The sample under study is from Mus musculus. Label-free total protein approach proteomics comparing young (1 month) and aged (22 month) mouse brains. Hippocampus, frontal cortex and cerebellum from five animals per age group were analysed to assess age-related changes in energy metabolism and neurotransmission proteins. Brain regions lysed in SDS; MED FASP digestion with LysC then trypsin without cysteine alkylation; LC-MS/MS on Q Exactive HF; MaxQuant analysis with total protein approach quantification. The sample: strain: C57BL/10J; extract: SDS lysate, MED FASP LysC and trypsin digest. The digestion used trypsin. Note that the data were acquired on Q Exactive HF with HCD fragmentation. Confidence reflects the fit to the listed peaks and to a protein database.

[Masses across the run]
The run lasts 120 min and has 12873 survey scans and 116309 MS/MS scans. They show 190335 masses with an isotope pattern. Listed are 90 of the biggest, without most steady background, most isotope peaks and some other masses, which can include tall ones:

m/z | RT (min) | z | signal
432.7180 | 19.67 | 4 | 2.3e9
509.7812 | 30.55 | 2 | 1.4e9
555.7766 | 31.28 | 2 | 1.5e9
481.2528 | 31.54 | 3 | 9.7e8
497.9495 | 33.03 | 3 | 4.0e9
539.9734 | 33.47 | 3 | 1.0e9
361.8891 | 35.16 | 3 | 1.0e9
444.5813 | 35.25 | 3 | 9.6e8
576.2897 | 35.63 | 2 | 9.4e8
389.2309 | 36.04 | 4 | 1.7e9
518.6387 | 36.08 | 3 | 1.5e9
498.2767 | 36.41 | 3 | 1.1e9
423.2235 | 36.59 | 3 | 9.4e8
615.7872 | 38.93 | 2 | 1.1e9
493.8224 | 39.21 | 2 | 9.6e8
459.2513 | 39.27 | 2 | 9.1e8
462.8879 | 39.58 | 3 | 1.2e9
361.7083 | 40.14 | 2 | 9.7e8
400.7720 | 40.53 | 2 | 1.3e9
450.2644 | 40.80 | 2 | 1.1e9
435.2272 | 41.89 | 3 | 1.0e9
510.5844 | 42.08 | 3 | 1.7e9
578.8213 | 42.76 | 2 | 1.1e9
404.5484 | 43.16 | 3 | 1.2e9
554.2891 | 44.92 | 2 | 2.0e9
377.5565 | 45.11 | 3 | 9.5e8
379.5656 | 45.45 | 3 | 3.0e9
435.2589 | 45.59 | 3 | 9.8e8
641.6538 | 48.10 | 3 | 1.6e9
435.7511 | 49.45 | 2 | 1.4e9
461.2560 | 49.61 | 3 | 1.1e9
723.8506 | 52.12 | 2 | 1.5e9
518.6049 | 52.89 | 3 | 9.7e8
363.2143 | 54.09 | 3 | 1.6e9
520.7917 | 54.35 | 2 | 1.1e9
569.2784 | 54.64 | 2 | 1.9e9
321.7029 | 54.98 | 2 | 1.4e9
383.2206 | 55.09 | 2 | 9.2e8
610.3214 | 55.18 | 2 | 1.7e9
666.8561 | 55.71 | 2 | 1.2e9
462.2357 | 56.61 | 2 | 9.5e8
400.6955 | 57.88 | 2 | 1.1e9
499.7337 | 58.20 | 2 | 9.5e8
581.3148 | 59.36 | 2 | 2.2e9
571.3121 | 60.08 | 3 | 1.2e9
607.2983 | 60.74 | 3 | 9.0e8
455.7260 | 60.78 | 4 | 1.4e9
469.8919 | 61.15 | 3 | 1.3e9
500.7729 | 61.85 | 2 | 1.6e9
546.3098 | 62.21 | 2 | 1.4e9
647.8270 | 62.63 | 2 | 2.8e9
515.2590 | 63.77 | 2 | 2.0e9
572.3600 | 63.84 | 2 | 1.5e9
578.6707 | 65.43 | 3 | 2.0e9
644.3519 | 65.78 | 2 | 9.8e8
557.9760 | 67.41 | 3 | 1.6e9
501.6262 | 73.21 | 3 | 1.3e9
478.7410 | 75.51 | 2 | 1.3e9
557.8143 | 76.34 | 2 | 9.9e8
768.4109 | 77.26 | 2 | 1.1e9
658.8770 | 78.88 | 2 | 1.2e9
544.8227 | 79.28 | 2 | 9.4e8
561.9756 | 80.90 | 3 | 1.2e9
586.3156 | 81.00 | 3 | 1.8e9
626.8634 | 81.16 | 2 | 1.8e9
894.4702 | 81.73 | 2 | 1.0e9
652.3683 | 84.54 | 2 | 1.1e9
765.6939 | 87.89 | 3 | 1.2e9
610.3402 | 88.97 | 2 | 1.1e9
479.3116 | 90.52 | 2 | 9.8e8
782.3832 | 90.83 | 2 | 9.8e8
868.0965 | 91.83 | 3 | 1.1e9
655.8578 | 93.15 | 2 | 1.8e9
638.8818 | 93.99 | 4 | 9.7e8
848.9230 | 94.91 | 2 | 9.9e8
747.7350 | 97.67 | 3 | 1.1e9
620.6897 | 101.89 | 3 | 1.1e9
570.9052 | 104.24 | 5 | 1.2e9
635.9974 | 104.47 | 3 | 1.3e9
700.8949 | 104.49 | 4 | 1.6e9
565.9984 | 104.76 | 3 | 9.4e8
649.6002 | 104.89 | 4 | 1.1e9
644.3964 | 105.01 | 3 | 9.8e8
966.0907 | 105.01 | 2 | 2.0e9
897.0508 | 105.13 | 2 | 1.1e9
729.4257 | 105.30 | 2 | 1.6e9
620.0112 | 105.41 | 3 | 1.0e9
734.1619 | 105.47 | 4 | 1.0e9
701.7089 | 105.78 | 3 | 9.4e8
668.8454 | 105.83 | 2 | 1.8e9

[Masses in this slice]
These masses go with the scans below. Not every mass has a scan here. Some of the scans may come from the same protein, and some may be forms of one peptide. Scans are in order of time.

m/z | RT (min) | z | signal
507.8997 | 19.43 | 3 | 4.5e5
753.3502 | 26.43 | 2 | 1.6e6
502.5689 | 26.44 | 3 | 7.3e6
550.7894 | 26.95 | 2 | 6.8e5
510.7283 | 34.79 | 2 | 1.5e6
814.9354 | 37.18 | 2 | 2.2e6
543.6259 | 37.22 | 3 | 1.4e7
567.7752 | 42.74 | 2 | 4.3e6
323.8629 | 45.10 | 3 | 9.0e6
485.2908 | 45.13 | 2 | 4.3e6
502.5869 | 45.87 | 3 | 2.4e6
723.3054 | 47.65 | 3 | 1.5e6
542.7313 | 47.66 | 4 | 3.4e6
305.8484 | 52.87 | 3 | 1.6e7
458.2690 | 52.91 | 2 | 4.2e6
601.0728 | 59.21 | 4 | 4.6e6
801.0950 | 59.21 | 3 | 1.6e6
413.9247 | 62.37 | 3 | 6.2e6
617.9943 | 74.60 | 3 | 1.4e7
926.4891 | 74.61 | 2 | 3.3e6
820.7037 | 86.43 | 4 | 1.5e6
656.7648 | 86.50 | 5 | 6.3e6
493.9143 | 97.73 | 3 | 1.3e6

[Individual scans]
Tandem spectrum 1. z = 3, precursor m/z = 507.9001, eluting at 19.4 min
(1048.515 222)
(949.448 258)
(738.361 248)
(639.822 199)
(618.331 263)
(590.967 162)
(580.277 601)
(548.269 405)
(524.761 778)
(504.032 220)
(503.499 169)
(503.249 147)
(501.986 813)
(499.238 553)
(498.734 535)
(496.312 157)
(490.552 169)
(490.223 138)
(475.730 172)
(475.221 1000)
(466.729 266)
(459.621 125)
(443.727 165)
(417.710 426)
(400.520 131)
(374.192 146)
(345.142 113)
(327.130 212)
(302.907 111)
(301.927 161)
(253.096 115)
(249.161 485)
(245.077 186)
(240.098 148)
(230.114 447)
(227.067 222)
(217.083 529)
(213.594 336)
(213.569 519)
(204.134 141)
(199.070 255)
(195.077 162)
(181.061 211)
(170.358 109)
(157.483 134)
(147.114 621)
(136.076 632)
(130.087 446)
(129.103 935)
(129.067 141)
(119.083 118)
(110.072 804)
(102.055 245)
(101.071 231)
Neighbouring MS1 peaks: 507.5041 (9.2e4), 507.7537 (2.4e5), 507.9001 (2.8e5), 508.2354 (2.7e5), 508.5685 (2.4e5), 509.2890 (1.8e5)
Candidates:
1) EDTQVDSEARPM[Oxidation]K [99%]
Fragment ions:
101.07: Imm-Q
102.06: a1
129.10: y1-H2O
130.09: y1-NH3
147.11: y1
217.08: a2
227.07: b2-H2O
245.08: b2
327.13: internal-DTQ-H2O
345.14: internal-DTQ
374.19: y6²⁺
417.71: y7²⁺
475.22: y8²⁺
524.76: y9²⁺
580.28: y10-NH3²⁺
618.33: y5
949.45: y8
1048.52: y9

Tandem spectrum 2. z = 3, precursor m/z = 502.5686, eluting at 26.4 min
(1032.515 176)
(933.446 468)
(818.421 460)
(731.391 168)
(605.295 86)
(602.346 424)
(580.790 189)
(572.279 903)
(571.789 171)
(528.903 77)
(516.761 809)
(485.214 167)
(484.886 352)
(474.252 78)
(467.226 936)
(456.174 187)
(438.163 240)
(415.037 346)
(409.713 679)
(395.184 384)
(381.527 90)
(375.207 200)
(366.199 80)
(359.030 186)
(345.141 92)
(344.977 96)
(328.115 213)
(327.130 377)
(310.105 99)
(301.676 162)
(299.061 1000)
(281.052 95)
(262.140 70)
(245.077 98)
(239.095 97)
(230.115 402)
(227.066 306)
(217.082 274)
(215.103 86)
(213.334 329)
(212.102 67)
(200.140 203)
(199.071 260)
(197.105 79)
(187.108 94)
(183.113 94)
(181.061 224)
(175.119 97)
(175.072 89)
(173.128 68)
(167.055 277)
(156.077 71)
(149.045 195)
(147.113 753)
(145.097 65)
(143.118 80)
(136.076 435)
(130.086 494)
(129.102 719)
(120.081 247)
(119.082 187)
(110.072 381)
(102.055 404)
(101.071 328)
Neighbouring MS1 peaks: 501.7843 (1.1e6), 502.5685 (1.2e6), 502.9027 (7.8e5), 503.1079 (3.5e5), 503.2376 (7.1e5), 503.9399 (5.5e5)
Compared with scan 1, the neutral mass is about 15.99 Da lighter. Recurring here: scan 1's b2 and y1. Shifted by that mass, divided by the ion's charge: that scan's y5 to 602.35, y6²⁺ to 366.20, y7²⁺ to 409.71, y8 to 933.45, y8²⁺ to 467.23.
Candidates:
1) EDTQVDSEARPMK [99%]
Fragment ions:
101.07: Imm-Q
102.06: a1
129.10: y1-H2O
130.09: y1-NH3
147.11: y1
187.11: internal-VD-CO
212.10: internal-TQ-H2O
215.10: internal-VD
217.08: a2
227.07: b2-H2O
230.12: internal-TQ
245.08: b2
301.68: y5²⁺
327.13: internal-DTQ-H2O
328.12: b3-H2O
345.14: internal-DTQ
366.20: y6²⁺
375.21: y3
409.71: y7²⁺
456.17: b4-H2O
467.23: y8²⁺
516.76: y9²⁺
571.79: y10-H2O²⁺
572.28: y10-NH3²⁺
580.79: y10²⁺
602.35: y5
731.39: y6
818.42: y7
933.45: y8
1032.52: y9

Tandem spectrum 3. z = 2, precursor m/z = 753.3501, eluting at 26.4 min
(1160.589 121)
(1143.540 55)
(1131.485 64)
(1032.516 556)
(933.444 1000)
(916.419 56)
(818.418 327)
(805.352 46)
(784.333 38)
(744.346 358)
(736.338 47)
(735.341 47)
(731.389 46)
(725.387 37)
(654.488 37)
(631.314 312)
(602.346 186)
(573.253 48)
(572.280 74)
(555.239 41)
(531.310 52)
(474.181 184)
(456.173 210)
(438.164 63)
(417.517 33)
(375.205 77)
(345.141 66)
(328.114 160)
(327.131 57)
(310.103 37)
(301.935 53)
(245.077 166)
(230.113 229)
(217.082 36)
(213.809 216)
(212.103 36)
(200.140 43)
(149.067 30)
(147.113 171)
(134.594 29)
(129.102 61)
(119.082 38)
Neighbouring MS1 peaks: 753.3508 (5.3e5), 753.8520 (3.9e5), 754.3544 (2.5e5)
The same neutral mass as scan 2, at another charge and at about the same time. The peaks in common include scan 2's b2, y1, y3, y5, y6, y7, y8 and y9.
Candidates:
1) EDTQVDSEARPMK [99%]
Fragment ions:
129.10: y1-H2O
147.11: y1
212.10: internal-TQ-H2O
217.08: a2
230.11: internal-TQ
245.08: b2
327.13: internal-DTQ-H2O
328.11: b3-H2O
345.14: internal-DTQ
375.21: y3
456.17: b4-H2O
474.18: b4
531.31: y4
555.24: b5-H2O
572.28: y10-NH3²⁺
573.25: b5
602.35: y5
631.31: y11²⁺
731.39: y6
744.35: p-H2O²⁺
818.42: y7
916.42: y8-NH3
933.44: y8
1032.52: y9
1131.49: b10
1143.54: y10-NH3
1160.59: y10

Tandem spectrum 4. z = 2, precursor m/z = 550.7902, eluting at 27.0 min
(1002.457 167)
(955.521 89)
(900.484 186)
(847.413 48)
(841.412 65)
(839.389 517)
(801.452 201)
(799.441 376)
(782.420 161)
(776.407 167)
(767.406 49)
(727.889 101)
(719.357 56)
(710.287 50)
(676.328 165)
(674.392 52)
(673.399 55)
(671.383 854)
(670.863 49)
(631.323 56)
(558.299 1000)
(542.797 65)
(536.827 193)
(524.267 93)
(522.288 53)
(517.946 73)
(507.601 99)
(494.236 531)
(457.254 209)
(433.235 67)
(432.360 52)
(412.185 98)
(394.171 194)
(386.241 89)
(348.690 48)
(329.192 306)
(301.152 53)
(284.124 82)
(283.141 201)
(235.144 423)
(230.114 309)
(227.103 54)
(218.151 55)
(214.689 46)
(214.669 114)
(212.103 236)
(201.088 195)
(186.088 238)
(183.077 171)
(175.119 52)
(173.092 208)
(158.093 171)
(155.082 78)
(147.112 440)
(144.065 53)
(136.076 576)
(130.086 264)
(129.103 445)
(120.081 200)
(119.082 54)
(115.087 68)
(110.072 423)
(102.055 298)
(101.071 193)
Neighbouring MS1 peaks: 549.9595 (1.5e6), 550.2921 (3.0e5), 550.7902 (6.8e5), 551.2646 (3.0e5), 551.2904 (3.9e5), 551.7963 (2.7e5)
Candidates:
1) EATQITQGPR [99%]
Fragment ions:
101.07: Imm-Q
102.06: a1
158.09: y1-NH3
173.09: a2
175.12: y1
183.08: b2-H2O
201.09: b2
283.14: internal-QGP
284.12: b3-H2O
301.15: internal-ATQ
329.19: y3
412.19: b4-H2O
457.25: y4
558.30: y5
671.38: y6
782.42: y7-NH3
799.44: y7
900.48: y8

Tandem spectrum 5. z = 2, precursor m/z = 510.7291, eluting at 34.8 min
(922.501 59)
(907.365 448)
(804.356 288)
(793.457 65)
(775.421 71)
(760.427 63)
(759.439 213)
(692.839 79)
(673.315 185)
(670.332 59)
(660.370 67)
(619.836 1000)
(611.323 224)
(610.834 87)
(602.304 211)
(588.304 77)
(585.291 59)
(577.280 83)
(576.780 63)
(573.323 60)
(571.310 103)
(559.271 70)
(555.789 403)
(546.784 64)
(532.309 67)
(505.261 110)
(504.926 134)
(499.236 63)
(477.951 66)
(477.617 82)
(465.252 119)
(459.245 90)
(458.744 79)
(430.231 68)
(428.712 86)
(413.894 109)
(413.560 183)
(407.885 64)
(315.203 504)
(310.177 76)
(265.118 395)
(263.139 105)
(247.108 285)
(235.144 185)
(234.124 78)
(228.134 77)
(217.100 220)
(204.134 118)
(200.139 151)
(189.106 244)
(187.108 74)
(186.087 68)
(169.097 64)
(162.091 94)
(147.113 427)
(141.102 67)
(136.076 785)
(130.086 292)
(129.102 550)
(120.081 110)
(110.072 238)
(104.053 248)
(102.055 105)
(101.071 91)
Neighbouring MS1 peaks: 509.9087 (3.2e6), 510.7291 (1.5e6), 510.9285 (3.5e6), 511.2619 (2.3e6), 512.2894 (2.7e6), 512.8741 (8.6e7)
Candidates:
1) ICMNEDPAK [99%]
Fragment ions:
102.06: Imm-E
104.05: Imm-M
129.10: y1-H2O
130.09: y1-NH3
147.11: y1
189.11: a2
200.14: y2-H2O
217.10: b2
315.20: y3
430.23: y4
559.27: y5
673.32: y6
804.36: y7
907.37: y8

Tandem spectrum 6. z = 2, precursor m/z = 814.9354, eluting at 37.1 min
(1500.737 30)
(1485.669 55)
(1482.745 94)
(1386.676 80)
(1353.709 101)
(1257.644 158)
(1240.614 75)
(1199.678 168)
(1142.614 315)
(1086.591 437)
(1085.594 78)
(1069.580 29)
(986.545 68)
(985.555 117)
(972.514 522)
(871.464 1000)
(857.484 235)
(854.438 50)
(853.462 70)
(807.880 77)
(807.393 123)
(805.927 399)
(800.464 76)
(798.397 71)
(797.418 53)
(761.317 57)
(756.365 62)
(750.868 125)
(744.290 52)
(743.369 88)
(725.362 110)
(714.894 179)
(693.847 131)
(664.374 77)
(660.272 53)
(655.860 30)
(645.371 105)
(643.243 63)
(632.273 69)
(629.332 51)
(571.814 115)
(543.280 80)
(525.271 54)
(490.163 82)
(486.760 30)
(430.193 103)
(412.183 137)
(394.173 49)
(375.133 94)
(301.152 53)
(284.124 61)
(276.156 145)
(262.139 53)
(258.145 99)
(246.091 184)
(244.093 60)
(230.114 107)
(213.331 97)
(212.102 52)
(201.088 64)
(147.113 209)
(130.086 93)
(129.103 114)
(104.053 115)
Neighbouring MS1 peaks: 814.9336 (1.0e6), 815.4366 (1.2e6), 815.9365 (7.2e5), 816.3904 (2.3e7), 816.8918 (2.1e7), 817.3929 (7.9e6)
Compared with scan 4, this peptide measures about 528.29 Da heavier. The peaks in common include that scan's b2. Moved by the same mass: scan 4's y3 to 857.48 (y8 here), y4 to 985.56 (y9 here), y5 to 1086.59 (y10 here), y6 to 1199.68 (y11 here).
Candidates:
1) EATQITQGPRSAIEK [99%]
Fragment ions:
129.10: y1-H2O
130.09: y1-NH3
147.11: y1
201.09: b2
258.15: y2-H2O
276.16: y2
284.12: b3-H2O
301.15: internal-ATQ
412.18: b4-H2O
430.19: b4
525.27: b5-H2O
543.28: b5
655.86: y12-NH3²⁺
664.37: y12²⁺
714.89: y13²⁺
800.46: y7
805.93: p-H2O²⁺
857.48: y8
985.56: y9
1086.59: y10
1199.68: y11
1353.71: b13
1482.75: b14

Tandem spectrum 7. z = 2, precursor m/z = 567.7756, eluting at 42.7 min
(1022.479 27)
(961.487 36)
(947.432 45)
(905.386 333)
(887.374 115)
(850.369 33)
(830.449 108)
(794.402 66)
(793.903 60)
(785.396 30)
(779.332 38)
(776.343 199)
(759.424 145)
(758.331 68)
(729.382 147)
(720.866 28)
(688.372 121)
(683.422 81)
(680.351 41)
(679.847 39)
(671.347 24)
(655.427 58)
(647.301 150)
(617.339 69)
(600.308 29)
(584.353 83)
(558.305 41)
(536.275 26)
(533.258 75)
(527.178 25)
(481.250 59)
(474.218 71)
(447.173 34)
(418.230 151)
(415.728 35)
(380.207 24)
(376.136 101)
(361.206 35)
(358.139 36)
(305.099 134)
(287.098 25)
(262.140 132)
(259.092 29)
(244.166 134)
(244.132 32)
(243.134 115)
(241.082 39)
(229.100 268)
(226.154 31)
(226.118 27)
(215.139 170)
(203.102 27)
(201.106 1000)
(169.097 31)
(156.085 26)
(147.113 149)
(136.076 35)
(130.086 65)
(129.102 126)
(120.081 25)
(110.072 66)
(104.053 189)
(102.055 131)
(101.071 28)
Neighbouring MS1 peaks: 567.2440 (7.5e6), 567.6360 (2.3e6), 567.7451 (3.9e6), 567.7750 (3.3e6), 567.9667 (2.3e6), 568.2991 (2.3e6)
Candidates:
1) [Acetyl]-MMAAAAERNK [99%]
Fragment ions:
102.06: Imm-E
104.05: Imm-M
129.10: y1-H2O
130.09: y1-NH3
147.11: y1
244.13: y2-NH3
305.10: b2
376.14: b3
380.21: y7²⁺
415.73: y8²⁺
447.17: b4
481.25: y9²⁺
600.31: y5-NH3
617.34: y5
671.35: y6-NH3
688.37: y6
830.45: y8
961.49: y9

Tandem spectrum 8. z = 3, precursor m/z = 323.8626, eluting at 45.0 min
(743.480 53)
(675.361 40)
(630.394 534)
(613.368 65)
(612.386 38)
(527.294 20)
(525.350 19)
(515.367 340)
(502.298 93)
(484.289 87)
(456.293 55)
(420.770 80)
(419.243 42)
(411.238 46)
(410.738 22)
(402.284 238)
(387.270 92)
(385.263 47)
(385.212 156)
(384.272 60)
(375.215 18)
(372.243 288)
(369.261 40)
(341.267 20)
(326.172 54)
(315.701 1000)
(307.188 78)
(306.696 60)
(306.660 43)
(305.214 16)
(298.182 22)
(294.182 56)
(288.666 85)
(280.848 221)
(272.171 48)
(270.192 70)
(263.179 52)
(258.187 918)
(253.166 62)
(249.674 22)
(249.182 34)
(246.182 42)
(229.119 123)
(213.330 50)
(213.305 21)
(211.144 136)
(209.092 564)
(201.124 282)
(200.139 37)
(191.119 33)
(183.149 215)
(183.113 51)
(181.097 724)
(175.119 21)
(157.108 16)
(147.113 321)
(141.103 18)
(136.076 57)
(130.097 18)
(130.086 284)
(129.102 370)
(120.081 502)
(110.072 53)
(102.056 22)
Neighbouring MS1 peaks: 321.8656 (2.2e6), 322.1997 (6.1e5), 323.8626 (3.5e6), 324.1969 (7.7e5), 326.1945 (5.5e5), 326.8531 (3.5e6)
Candidates:
1) EPIDLRVK [99%]
Fragment ions:
102.06: a1
129.10: y1-H2O
130.09: y1-NH3
147.11: y1
183.15: internal-PI-CO
201.12: internal-ID-CO
209.09: b2-H2O
211.14: internal-PI
229.12: internal-ID
246.18: y2
249.67: y4-NH3²⁺
258.19: y4²⁺
270.19: internal-LR
280.85: y7³⁺
306.70: y5-H2O²⁺
307.19: y5-NH3²⁺
315.70: y5²⁺
326.17: internal-PID
369.26: internal-LRV
372.24: y6²⁺
384.27: y3-H2O
402.28: y3
420.77: y7²⁺
484.29: internal-DLRV
515.37: y4
612.39: y5-H2O
613.37: y5-NH3
630.39: y5
743.48: y6

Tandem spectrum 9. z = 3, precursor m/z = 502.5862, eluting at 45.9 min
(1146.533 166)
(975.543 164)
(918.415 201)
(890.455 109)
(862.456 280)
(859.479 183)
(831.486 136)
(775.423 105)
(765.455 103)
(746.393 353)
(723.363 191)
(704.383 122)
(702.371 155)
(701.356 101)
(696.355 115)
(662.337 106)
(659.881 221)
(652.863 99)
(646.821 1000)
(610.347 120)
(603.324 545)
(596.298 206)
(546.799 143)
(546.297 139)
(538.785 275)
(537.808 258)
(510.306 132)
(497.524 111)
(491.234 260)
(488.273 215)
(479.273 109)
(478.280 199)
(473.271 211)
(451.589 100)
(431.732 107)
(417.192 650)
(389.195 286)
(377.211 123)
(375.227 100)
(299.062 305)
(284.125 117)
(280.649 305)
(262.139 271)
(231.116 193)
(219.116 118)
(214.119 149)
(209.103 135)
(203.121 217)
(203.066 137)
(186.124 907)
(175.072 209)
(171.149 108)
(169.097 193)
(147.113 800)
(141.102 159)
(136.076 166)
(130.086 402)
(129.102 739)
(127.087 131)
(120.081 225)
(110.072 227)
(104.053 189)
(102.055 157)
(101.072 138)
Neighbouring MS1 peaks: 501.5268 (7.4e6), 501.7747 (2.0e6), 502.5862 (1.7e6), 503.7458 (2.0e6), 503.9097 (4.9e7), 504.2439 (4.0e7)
Candidates:
1) NVTDSLRESEIDK [99%]
Fragment ions:
102.06: Imm-E
129.10: y1-H2O
130.09: y1-NH3
147.11: y1
186.12: a2
214.12: b2
262.14: y2
375.23: y3
538.79: y9²⁺
596.30: y10²⁺
646.82: y11²⁺
696.36: y12²⁺

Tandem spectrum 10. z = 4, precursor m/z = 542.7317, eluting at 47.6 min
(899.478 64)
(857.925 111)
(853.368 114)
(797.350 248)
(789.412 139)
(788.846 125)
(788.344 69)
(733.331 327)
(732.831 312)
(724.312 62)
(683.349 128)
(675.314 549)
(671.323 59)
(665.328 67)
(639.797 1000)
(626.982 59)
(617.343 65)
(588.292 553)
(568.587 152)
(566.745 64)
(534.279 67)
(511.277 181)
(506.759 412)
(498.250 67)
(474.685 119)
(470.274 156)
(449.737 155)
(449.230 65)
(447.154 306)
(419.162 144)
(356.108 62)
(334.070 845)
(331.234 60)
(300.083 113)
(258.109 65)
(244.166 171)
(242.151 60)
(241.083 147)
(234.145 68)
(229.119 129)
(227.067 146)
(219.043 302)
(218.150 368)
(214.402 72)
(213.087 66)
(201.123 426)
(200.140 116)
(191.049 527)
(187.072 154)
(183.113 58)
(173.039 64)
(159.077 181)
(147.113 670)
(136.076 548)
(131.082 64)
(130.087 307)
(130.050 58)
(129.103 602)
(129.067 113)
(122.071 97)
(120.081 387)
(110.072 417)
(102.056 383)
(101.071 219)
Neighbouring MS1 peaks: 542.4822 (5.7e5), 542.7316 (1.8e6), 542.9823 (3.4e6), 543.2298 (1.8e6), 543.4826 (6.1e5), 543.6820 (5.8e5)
Candidates:
1) DCDLQEDACYNCGRGGHIAK [99%]
Fragment ions:
101.07: Imm-Q
102.06: Imm-E
110.07: Imm-H
129.10: y1-H2O
130.09: y1-NH3
136.08: Imm-Y
147.11: y1
159.08: internal-DA-CO
187.07: internal-DA
191.05: a2
200.14: y2-H2O
201.12: y2-NH3
218.15: y2
219.04: b2
229.12: internal-DL
242.15: internal-LQ
258.11: internal-QE
331.23: y3
334.07: b3
419.16: a4
447.15: b4
449.74: y9²⁺
498.25: y10-NH3²⁺
506.76: y10²⁺
588.29: y11²⁺
639.80: y12²⁺
675.31: y13²⁺
724.31: y14-NH3²⁺
732.83: y14²⁺
733.33: y14²⁺ 13C
788.34: y15-H2O²⁺
788.85: y15-H2O²⁺ 13C
797.35: y15²⁺

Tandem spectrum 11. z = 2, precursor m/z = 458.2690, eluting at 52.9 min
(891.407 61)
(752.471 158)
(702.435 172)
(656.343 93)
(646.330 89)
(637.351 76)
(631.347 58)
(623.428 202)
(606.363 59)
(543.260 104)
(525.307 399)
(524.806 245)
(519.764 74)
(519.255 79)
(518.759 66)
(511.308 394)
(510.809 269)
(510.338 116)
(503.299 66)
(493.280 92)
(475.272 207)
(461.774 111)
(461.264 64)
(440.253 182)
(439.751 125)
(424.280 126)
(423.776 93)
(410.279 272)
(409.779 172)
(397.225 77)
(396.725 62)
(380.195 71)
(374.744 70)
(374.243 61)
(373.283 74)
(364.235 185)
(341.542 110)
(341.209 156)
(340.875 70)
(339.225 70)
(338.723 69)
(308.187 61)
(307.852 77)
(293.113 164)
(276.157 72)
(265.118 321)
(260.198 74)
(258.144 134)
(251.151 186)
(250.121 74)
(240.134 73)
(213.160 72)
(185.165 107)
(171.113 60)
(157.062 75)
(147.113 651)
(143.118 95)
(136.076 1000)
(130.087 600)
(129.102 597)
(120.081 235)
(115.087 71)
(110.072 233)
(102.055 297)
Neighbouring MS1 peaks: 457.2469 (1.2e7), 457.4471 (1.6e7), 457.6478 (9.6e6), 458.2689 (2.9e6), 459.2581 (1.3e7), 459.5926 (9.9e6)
Candidates:
1) YEIHLIK [99%]
Fragment ions:
102.06: Imm-E
110.07: Imm-H
129.10: y1-H2O
130.09: y1-NH3
136.08: Imm-Y
147.11: y1
260.20: y2
265.12: a2
293.11: b2
364.24: internal-IHL
373.28: y3
380.20: internal-EIH
493.28: internal-EIHL
510.34: y4
543.26: b4
623.43: y5
656.34: b5
752.47: y6

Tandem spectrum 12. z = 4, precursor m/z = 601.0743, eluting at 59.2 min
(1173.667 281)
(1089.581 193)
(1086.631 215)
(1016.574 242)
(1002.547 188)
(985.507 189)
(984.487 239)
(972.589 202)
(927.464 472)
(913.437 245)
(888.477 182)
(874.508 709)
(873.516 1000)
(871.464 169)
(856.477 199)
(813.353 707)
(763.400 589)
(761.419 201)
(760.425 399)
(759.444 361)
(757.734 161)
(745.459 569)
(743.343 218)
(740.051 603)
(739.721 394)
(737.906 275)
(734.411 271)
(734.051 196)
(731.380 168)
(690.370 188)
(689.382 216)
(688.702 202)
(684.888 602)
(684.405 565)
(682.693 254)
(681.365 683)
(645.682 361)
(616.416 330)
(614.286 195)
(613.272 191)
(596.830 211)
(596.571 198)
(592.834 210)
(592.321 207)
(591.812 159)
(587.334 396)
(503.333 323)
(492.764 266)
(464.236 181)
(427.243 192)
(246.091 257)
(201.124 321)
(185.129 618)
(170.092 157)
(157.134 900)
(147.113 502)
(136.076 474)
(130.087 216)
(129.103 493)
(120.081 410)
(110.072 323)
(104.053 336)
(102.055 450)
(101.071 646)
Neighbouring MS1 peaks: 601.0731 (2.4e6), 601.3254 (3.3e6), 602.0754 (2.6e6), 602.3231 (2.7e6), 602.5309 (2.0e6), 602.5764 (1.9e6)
Candidates:
1) IAQGRGSQELGMSNVQELSLRK [99%]
Fragment ions:
101.07: Imm-Q
102.06: Imm-E
104.05: Imm-M
129.10: y1-H2O
130.09: y1-NH3
147.11: y1
157.13: a2
185.13: b2
201.12: internal-LS
464.24: b9²⁺
503.33: y4
587.33: y10²⁺
596.57: p-H2O⁴⁺
616.42: y5
681.37: y12²⁺
737.91: y13²⁺
739.72: y20³⁺
740.05: y20³⁺ 13C
745.46: y6
763.40: y21³⁺
873.52: y7
927.46: b9
972.59: y8
984.49: b19-H2O²⁺
1086.63: y9
1173.67: y10

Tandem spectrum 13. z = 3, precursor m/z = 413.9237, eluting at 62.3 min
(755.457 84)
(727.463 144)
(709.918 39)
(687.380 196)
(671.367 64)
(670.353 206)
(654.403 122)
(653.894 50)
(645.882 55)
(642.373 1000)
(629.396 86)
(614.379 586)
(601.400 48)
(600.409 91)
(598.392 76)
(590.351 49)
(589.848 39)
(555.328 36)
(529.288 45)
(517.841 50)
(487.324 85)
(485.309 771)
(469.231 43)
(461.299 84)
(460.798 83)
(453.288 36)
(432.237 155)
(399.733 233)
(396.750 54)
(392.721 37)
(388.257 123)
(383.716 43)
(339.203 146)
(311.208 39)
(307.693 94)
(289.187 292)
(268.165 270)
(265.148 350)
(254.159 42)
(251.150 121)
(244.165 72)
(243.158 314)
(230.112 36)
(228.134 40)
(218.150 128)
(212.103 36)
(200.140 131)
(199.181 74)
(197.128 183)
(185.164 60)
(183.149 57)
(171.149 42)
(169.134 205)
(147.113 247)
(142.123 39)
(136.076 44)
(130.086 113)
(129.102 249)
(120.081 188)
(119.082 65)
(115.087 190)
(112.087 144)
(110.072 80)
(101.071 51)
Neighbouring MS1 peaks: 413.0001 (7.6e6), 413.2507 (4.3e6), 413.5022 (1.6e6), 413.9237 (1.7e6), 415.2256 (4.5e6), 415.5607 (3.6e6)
Candidates:
1) FRGAPIIPVAAK [99%]
Fragment ions:
112.09: Imm-R-NH3
120.08: Imm-F
129.10: y1-H2O
130.09: y1-NH3
147.11: y1
169.13: internal-PV-CO
197.13: internal-PV
200.14: y2-H2O
218.15: y2
243.16: y5²⁺
265.15: b5²⁺
268.17: internal-PVA
289.19: y3
339.20: internal-GAPI
388.26: y4
432.24: b4
485.31: y5
529.29: b5
598.39: y6
614.38: a6
642.37: b6
727.46: a7
755.46: b7

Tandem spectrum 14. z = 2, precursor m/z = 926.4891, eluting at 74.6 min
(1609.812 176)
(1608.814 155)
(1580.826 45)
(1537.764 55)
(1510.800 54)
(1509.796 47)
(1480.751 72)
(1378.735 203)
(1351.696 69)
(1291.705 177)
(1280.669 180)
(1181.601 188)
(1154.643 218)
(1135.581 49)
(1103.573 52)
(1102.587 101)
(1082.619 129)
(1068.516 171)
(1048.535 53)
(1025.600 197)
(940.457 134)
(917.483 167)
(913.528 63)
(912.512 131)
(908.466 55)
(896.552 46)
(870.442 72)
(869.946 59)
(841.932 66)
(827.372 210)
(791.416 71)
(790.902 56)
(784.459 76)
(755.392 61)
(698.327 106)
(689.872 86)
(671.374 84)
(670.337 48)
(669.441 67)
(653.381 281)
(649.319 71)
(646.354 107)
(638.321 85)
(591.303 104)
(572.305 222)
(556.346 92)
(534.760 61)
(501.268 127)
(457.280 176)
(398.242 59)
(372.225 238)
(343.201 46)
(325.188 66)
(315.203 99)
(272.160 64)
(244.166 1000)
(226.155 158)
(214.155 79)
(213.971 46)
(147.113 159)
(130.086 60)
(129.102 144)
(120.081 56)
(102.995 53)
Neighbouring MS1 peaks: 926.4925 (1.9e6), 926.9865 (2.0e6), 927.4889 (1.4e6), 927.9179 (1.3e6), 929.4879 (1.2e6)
Candidates:
1) LGTAMSHEIQLVAEGAPK [99%]
Fragment ions:
129.10: y1-H2O
130.09: y1-NH3
147.11: y1
226.16: y2-H2O
244.17: y2
272.16: b3
315.20: y3
325.19: b4-H2O
343.20: b4
372.23: y4
501.27: y5
534.76: b10²⁺
572.31: y6
591.30: b11²⁺
646.35: y12²⁺
670.34: a7
671.37: y7
689.87: y13²⁺
698.33: b7
755.39: y14²⁺
784.46: y8
790.90: y15²⁺
827.37: b8
869.95: y17²⁺
870.44: y17²⁺ 13C
912.51: y9
917.48: p-H2O²⁺
940.46: b9
1025.60: y10
1068.52: b10
1154.64: y11
1181.60: b11
1280.67: b12
1291.71: y12
1351.70: b13
1378.74: y13
1480.75: b14
1537.76: b15
1580.83: y15
1608.81: b16
1609.81: b16 13C

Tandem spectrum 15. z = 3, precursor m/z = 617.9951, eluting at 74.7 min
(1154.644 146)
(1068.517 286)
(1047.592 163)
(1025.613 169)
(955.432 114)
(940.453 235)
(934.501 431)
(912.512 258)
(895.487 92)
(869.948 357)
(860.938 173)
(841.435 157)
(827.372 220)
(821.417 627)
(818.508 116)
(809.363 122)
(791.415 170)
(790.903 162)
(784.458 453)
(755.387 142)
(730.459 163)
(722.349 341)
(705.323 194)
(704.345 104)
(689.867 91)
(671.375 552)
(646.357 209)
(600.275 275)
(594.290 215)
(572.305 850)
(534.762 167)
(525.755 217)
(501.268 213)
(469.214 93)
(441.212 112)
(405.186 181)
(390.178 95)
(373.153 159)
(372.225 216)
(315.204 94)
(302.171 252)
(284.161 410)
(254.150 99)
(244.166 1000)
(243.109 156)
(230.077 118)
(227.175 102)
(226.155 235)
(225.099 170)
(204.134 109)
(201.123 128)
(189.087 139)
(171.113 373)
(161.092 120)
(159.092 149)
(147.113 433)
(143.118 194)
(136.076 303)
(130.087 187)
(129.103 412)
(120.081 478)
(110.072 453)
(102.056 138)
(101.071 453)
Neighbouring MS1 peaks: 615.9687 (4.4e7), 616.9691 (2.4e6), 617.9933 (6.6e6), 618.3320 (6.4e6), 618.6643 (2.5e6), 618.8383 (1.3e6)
Same neutral mass as scan 14, in a different charge state and at about the same time. Shared peaks include scan 14's y9, y10, y11, y12²⁺, y13²⁺, y14²⁺, y15²⁺ and y17²⁺.
Candidates:
1) LGTAMSHEIQLVAEGAPK [99%]
Fragment ions:
101.07: Imm-Q
102.06: Imm-E
110.07: Imm-H
129.10: y1-H2O
130.09: y1-NH3
143.12: a2
147.11: y1
171.11: b2
225.10: internal-SH
226.16: y2-H2O
244.17: y2
254.15: b3-H2O
315.20: y3
372.23: y4
405.19: b8-H2O²⁺
501.27: y5
525.76: b10-H2O²⁺
534.76: b10²⁺
572.31: y6
646.36: y12²⁺
671.38: y7
689.87: y13²⁺
755.39: y14²⁺
784.46: y8
790.90: y15²⁺
809.36: b8-H2O
827.37: b8
841.44: y16²⁺
860.94: y17-H2O²⁺
869.95: y17²⁺
895.49: y9-NH3
912.51: y9
940.45: b9
1025.61: y10
1068.52: b10
1154.64: y11

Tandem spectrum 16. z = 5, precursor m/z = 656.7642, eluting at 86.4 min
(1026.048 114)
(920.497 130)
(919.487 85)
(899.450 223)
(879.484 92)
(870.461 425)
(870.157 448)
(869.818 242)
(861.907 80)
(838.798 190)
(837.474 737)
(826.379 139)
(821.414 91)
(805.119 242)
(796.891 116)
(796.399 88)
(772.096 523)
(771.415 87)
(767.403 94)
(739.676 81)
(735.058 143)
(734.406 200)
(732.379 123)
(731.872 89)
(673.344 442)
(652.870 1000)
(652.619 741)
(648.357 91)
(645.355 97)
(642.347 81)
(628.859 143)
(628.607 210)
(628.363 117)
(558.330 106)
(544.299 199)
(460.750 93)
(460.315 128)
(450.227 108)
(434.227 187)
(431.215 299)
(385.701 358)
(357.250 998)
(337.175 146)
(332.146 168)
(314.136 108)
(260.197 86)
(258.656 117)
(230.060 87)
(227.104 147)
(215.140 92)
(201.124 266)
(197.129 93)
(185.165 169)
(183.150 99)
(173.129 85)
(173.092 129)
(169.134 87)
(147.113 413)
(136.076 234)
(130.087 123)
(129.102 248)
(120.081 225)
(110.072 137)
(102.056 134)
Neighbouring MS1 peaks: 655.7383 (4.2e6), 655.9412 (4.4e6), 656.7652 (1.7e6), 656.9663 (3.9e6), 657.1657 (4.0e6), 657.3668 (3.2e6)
Candidates:
1) GHHVLEPPVITEQSPRRLVVFPTDDISLK [90%]
Fragment ions:
102.06: Imm-E
110.07: Imm-H
120.08: Imm-F
129.10: y1-H2O
130.09: y1-NH3
147.11: y1
169.13: internal-PV-CO
173.13: internal-IS-CO
197.13: internal-PV
201.12: internal-IS
215.14: internal-IT
227.10: internal-EP
260.20: y2
314.14: b3-H2O
332.15: b3
337.18: b6²⁺
385.70: b7²⁺
431.22: b4
434.23: b8²⁺
460.32: y4
544.30: b5
645.36: b17³⁺
673.34: b6
734.41: y19³⁺
772.10: y20³⁺
805.12: y21³⁺
837.47: y22³⁺
869.82: y23³⁺
870.16: y23³⁺ 13C
870.46: y8-H2O

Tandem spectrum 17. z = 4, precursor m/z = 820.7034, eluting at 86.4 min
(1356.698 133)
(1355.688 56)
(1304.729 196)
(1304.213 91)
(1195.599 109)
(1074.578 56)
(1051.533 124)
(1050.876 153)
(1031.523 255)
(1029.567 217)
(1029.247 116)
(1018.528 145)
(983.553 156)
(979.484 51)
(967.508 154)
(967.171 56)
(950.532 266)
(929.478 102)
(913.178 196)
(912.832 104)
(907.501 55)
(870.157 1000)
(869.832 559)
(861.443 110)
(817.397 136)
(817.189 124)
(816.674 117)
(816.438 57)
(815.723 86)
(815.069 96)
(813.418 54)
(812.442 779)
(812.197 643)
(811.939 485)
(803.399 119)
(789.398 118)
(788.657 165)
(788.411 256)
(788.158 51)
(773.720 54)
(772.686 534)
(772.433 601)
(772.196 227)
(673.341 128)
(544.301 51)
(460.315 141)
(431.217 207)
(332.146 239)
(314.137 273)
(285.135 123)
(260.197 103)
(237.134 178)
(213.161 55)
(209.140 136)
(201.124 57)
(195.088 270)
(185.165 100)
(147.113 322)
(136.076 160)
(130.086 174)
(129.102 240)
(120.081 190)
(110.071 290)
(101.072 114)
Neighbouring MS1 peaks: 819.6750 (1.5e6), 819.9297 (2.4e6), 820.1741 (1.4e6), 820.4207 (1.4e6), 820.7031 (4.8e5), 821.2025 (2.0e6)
The same neutral mass as scan 16, in a different charge state and at about the same time. Recurring here: scan 16's b3, b4, b5, b6, y1, y2, y4 and y23³⁺.
Candidates:
1) GHHVLEPPVITEQSPRRLVVFPTDDISLK [90%]
Fragment ions:
101.07: Imm-Q
110.07: Imm-H
120.08: Imm-F
129.10: y1-H2O
130.09: y1-NH3
147.11: y1
195.09: b2
260.20: y2
314.14: b3-H2O
332.15: b3
431.22: b4
460.32: y4
544.30: b5
673.34: b6
816.44: p-NH3⁴⁺
869.83: y23³⁺
912.83: y24³⁺
950.53: y25³⁺
967.51: b17²⁺
983.55: y26³⁺
1018.53: y9-NH3
1029.25: y27³⁺
1304.21: y23²⁺

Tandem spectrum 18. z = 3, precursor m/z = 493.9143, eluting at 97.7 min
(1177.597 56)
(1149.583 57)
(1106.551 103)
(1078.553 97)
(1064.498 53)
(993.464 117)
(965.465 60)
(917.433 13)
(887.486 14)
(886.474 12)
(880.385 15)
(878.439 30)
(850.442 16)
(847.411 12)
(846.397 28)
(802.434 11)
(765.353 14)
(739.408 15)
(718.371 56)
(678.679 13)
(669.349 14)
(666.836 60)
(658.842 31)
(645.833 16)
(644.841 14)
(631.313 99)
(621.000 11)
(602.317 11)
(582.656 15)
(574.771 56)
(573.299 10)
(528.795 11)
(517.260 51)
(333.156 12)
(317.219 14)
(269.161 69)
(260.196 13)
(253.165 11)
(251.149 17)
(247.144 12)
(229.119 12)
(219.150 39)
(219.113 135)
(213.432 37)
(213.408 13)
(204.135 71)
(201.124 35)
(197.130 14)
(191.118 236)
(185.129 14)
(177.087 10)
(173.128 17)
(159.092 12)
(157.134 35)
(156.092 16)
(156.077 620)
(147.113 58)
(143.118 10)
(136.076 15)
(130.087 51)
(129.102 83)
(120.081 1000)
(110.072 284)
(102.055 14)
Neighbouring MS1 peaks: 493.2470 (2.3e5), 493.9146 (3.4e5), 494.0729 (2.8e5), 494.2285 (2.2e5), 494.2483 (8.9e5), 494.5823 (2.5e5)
Candidates:
1) FALDMARGMAFLH [99%]
Fragment ions:
110.07: Imm-H
120.08: Imm-F
156.08: y1
157.13: internal-AL-CO
185.13: internal-AL
191.12: a2
201.12: internal-LD-CO
219.11: b2
229.12: internal-LD
251.15: y2-H2O
269.16: y2
517.26: y9²⁺
574.77: y10²⁺
631.31: y11²⁺
666.84: y12²⁺
965.47: a9
993.46: b9
1064.50: b10

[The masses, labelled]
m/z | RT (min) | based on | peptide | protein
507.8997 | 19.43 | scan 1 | EDTQVDSEARPM[Oxidation]K | L1cam
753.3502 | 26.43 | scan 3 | EDTQVDSEARPMK | L1cam
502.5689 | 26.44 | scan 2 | EDTQVDSEARPMK | L1cam
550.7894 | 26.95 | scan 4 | EATQITQGPR | L1cam
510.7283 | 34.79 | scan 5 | ICMNEDPAK | Ilk
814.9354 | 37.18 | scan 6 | EATQITQGPRSAIEK | L1cam
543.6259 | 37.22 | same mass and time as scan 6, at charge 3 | EATQITQGPRSAIEK | L1cam
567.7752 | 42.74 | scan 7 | [Acetyl]-MMAAAAERNK | Mettl26
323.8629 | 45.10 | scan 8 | EPIDLRVK | L1cam
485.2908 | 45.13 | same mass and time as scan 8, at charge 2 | EPIDLRVK | L1cam
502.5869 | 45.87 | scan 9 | NVTDSLRESEIDK | Osbpl11
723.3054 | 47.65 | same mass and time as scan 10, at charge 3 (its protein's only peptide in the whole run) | DCDLQEDACYNCGRGGHIAK | Cnbp (or a close relative) (rests on one peptide)
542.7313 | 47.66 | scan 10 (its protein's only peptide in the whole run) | DCDLQEDACYNCGRGGHIAK | Cnbp (or a close relative) (rests on one peptide)
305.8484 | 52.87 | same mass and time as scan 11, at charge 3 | YEIHLIK | L1cam
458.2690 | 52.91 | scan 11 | YEIHLIK | L1cam
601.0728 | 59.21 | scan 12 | IAQGRGSQELGMSNVQELSLRK | Arfgef1
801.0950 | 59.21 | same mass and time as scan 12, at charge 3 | IAQGRGSQELGMSNVQELSLRK | Arfgef1
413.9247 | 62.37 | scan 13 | FRGAPIIPVAAK | Eefsec
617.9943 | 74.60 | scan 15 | LGTAMSHEIQLVAEGAPK | L1cam
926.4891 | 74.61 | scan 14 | LGTAMSHEIQLVAEGAPK | L1cam
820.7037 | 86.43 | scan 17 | GHHVLEPPVITEQSPRRLVVFPTDDISLK | L1cam
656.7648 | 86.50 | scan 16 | GHHVLEPPVITEQSPRRLVVFPTDDISLK | L1cam
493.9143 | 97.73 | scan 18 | FALDMARGMAFLH | Ilk

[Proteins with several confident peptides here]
- Scans 1, 2, 3, 4, 6, 8, 11, 14, 15, 16 and 17: 7 peptides of Neural cell adhesion molecule L1 (L1cam, P11627). These scans cover residues 28-56, 119-136, 222-229, 515-529, 1088-1094 and 1160-1172 of its 1260 residues.
- Scans 5 and 18: 2 peptides of Scaffold protein ILK (Ilk, O55222). These scans cover residues 297-309 and 427-435 of its 452 residues.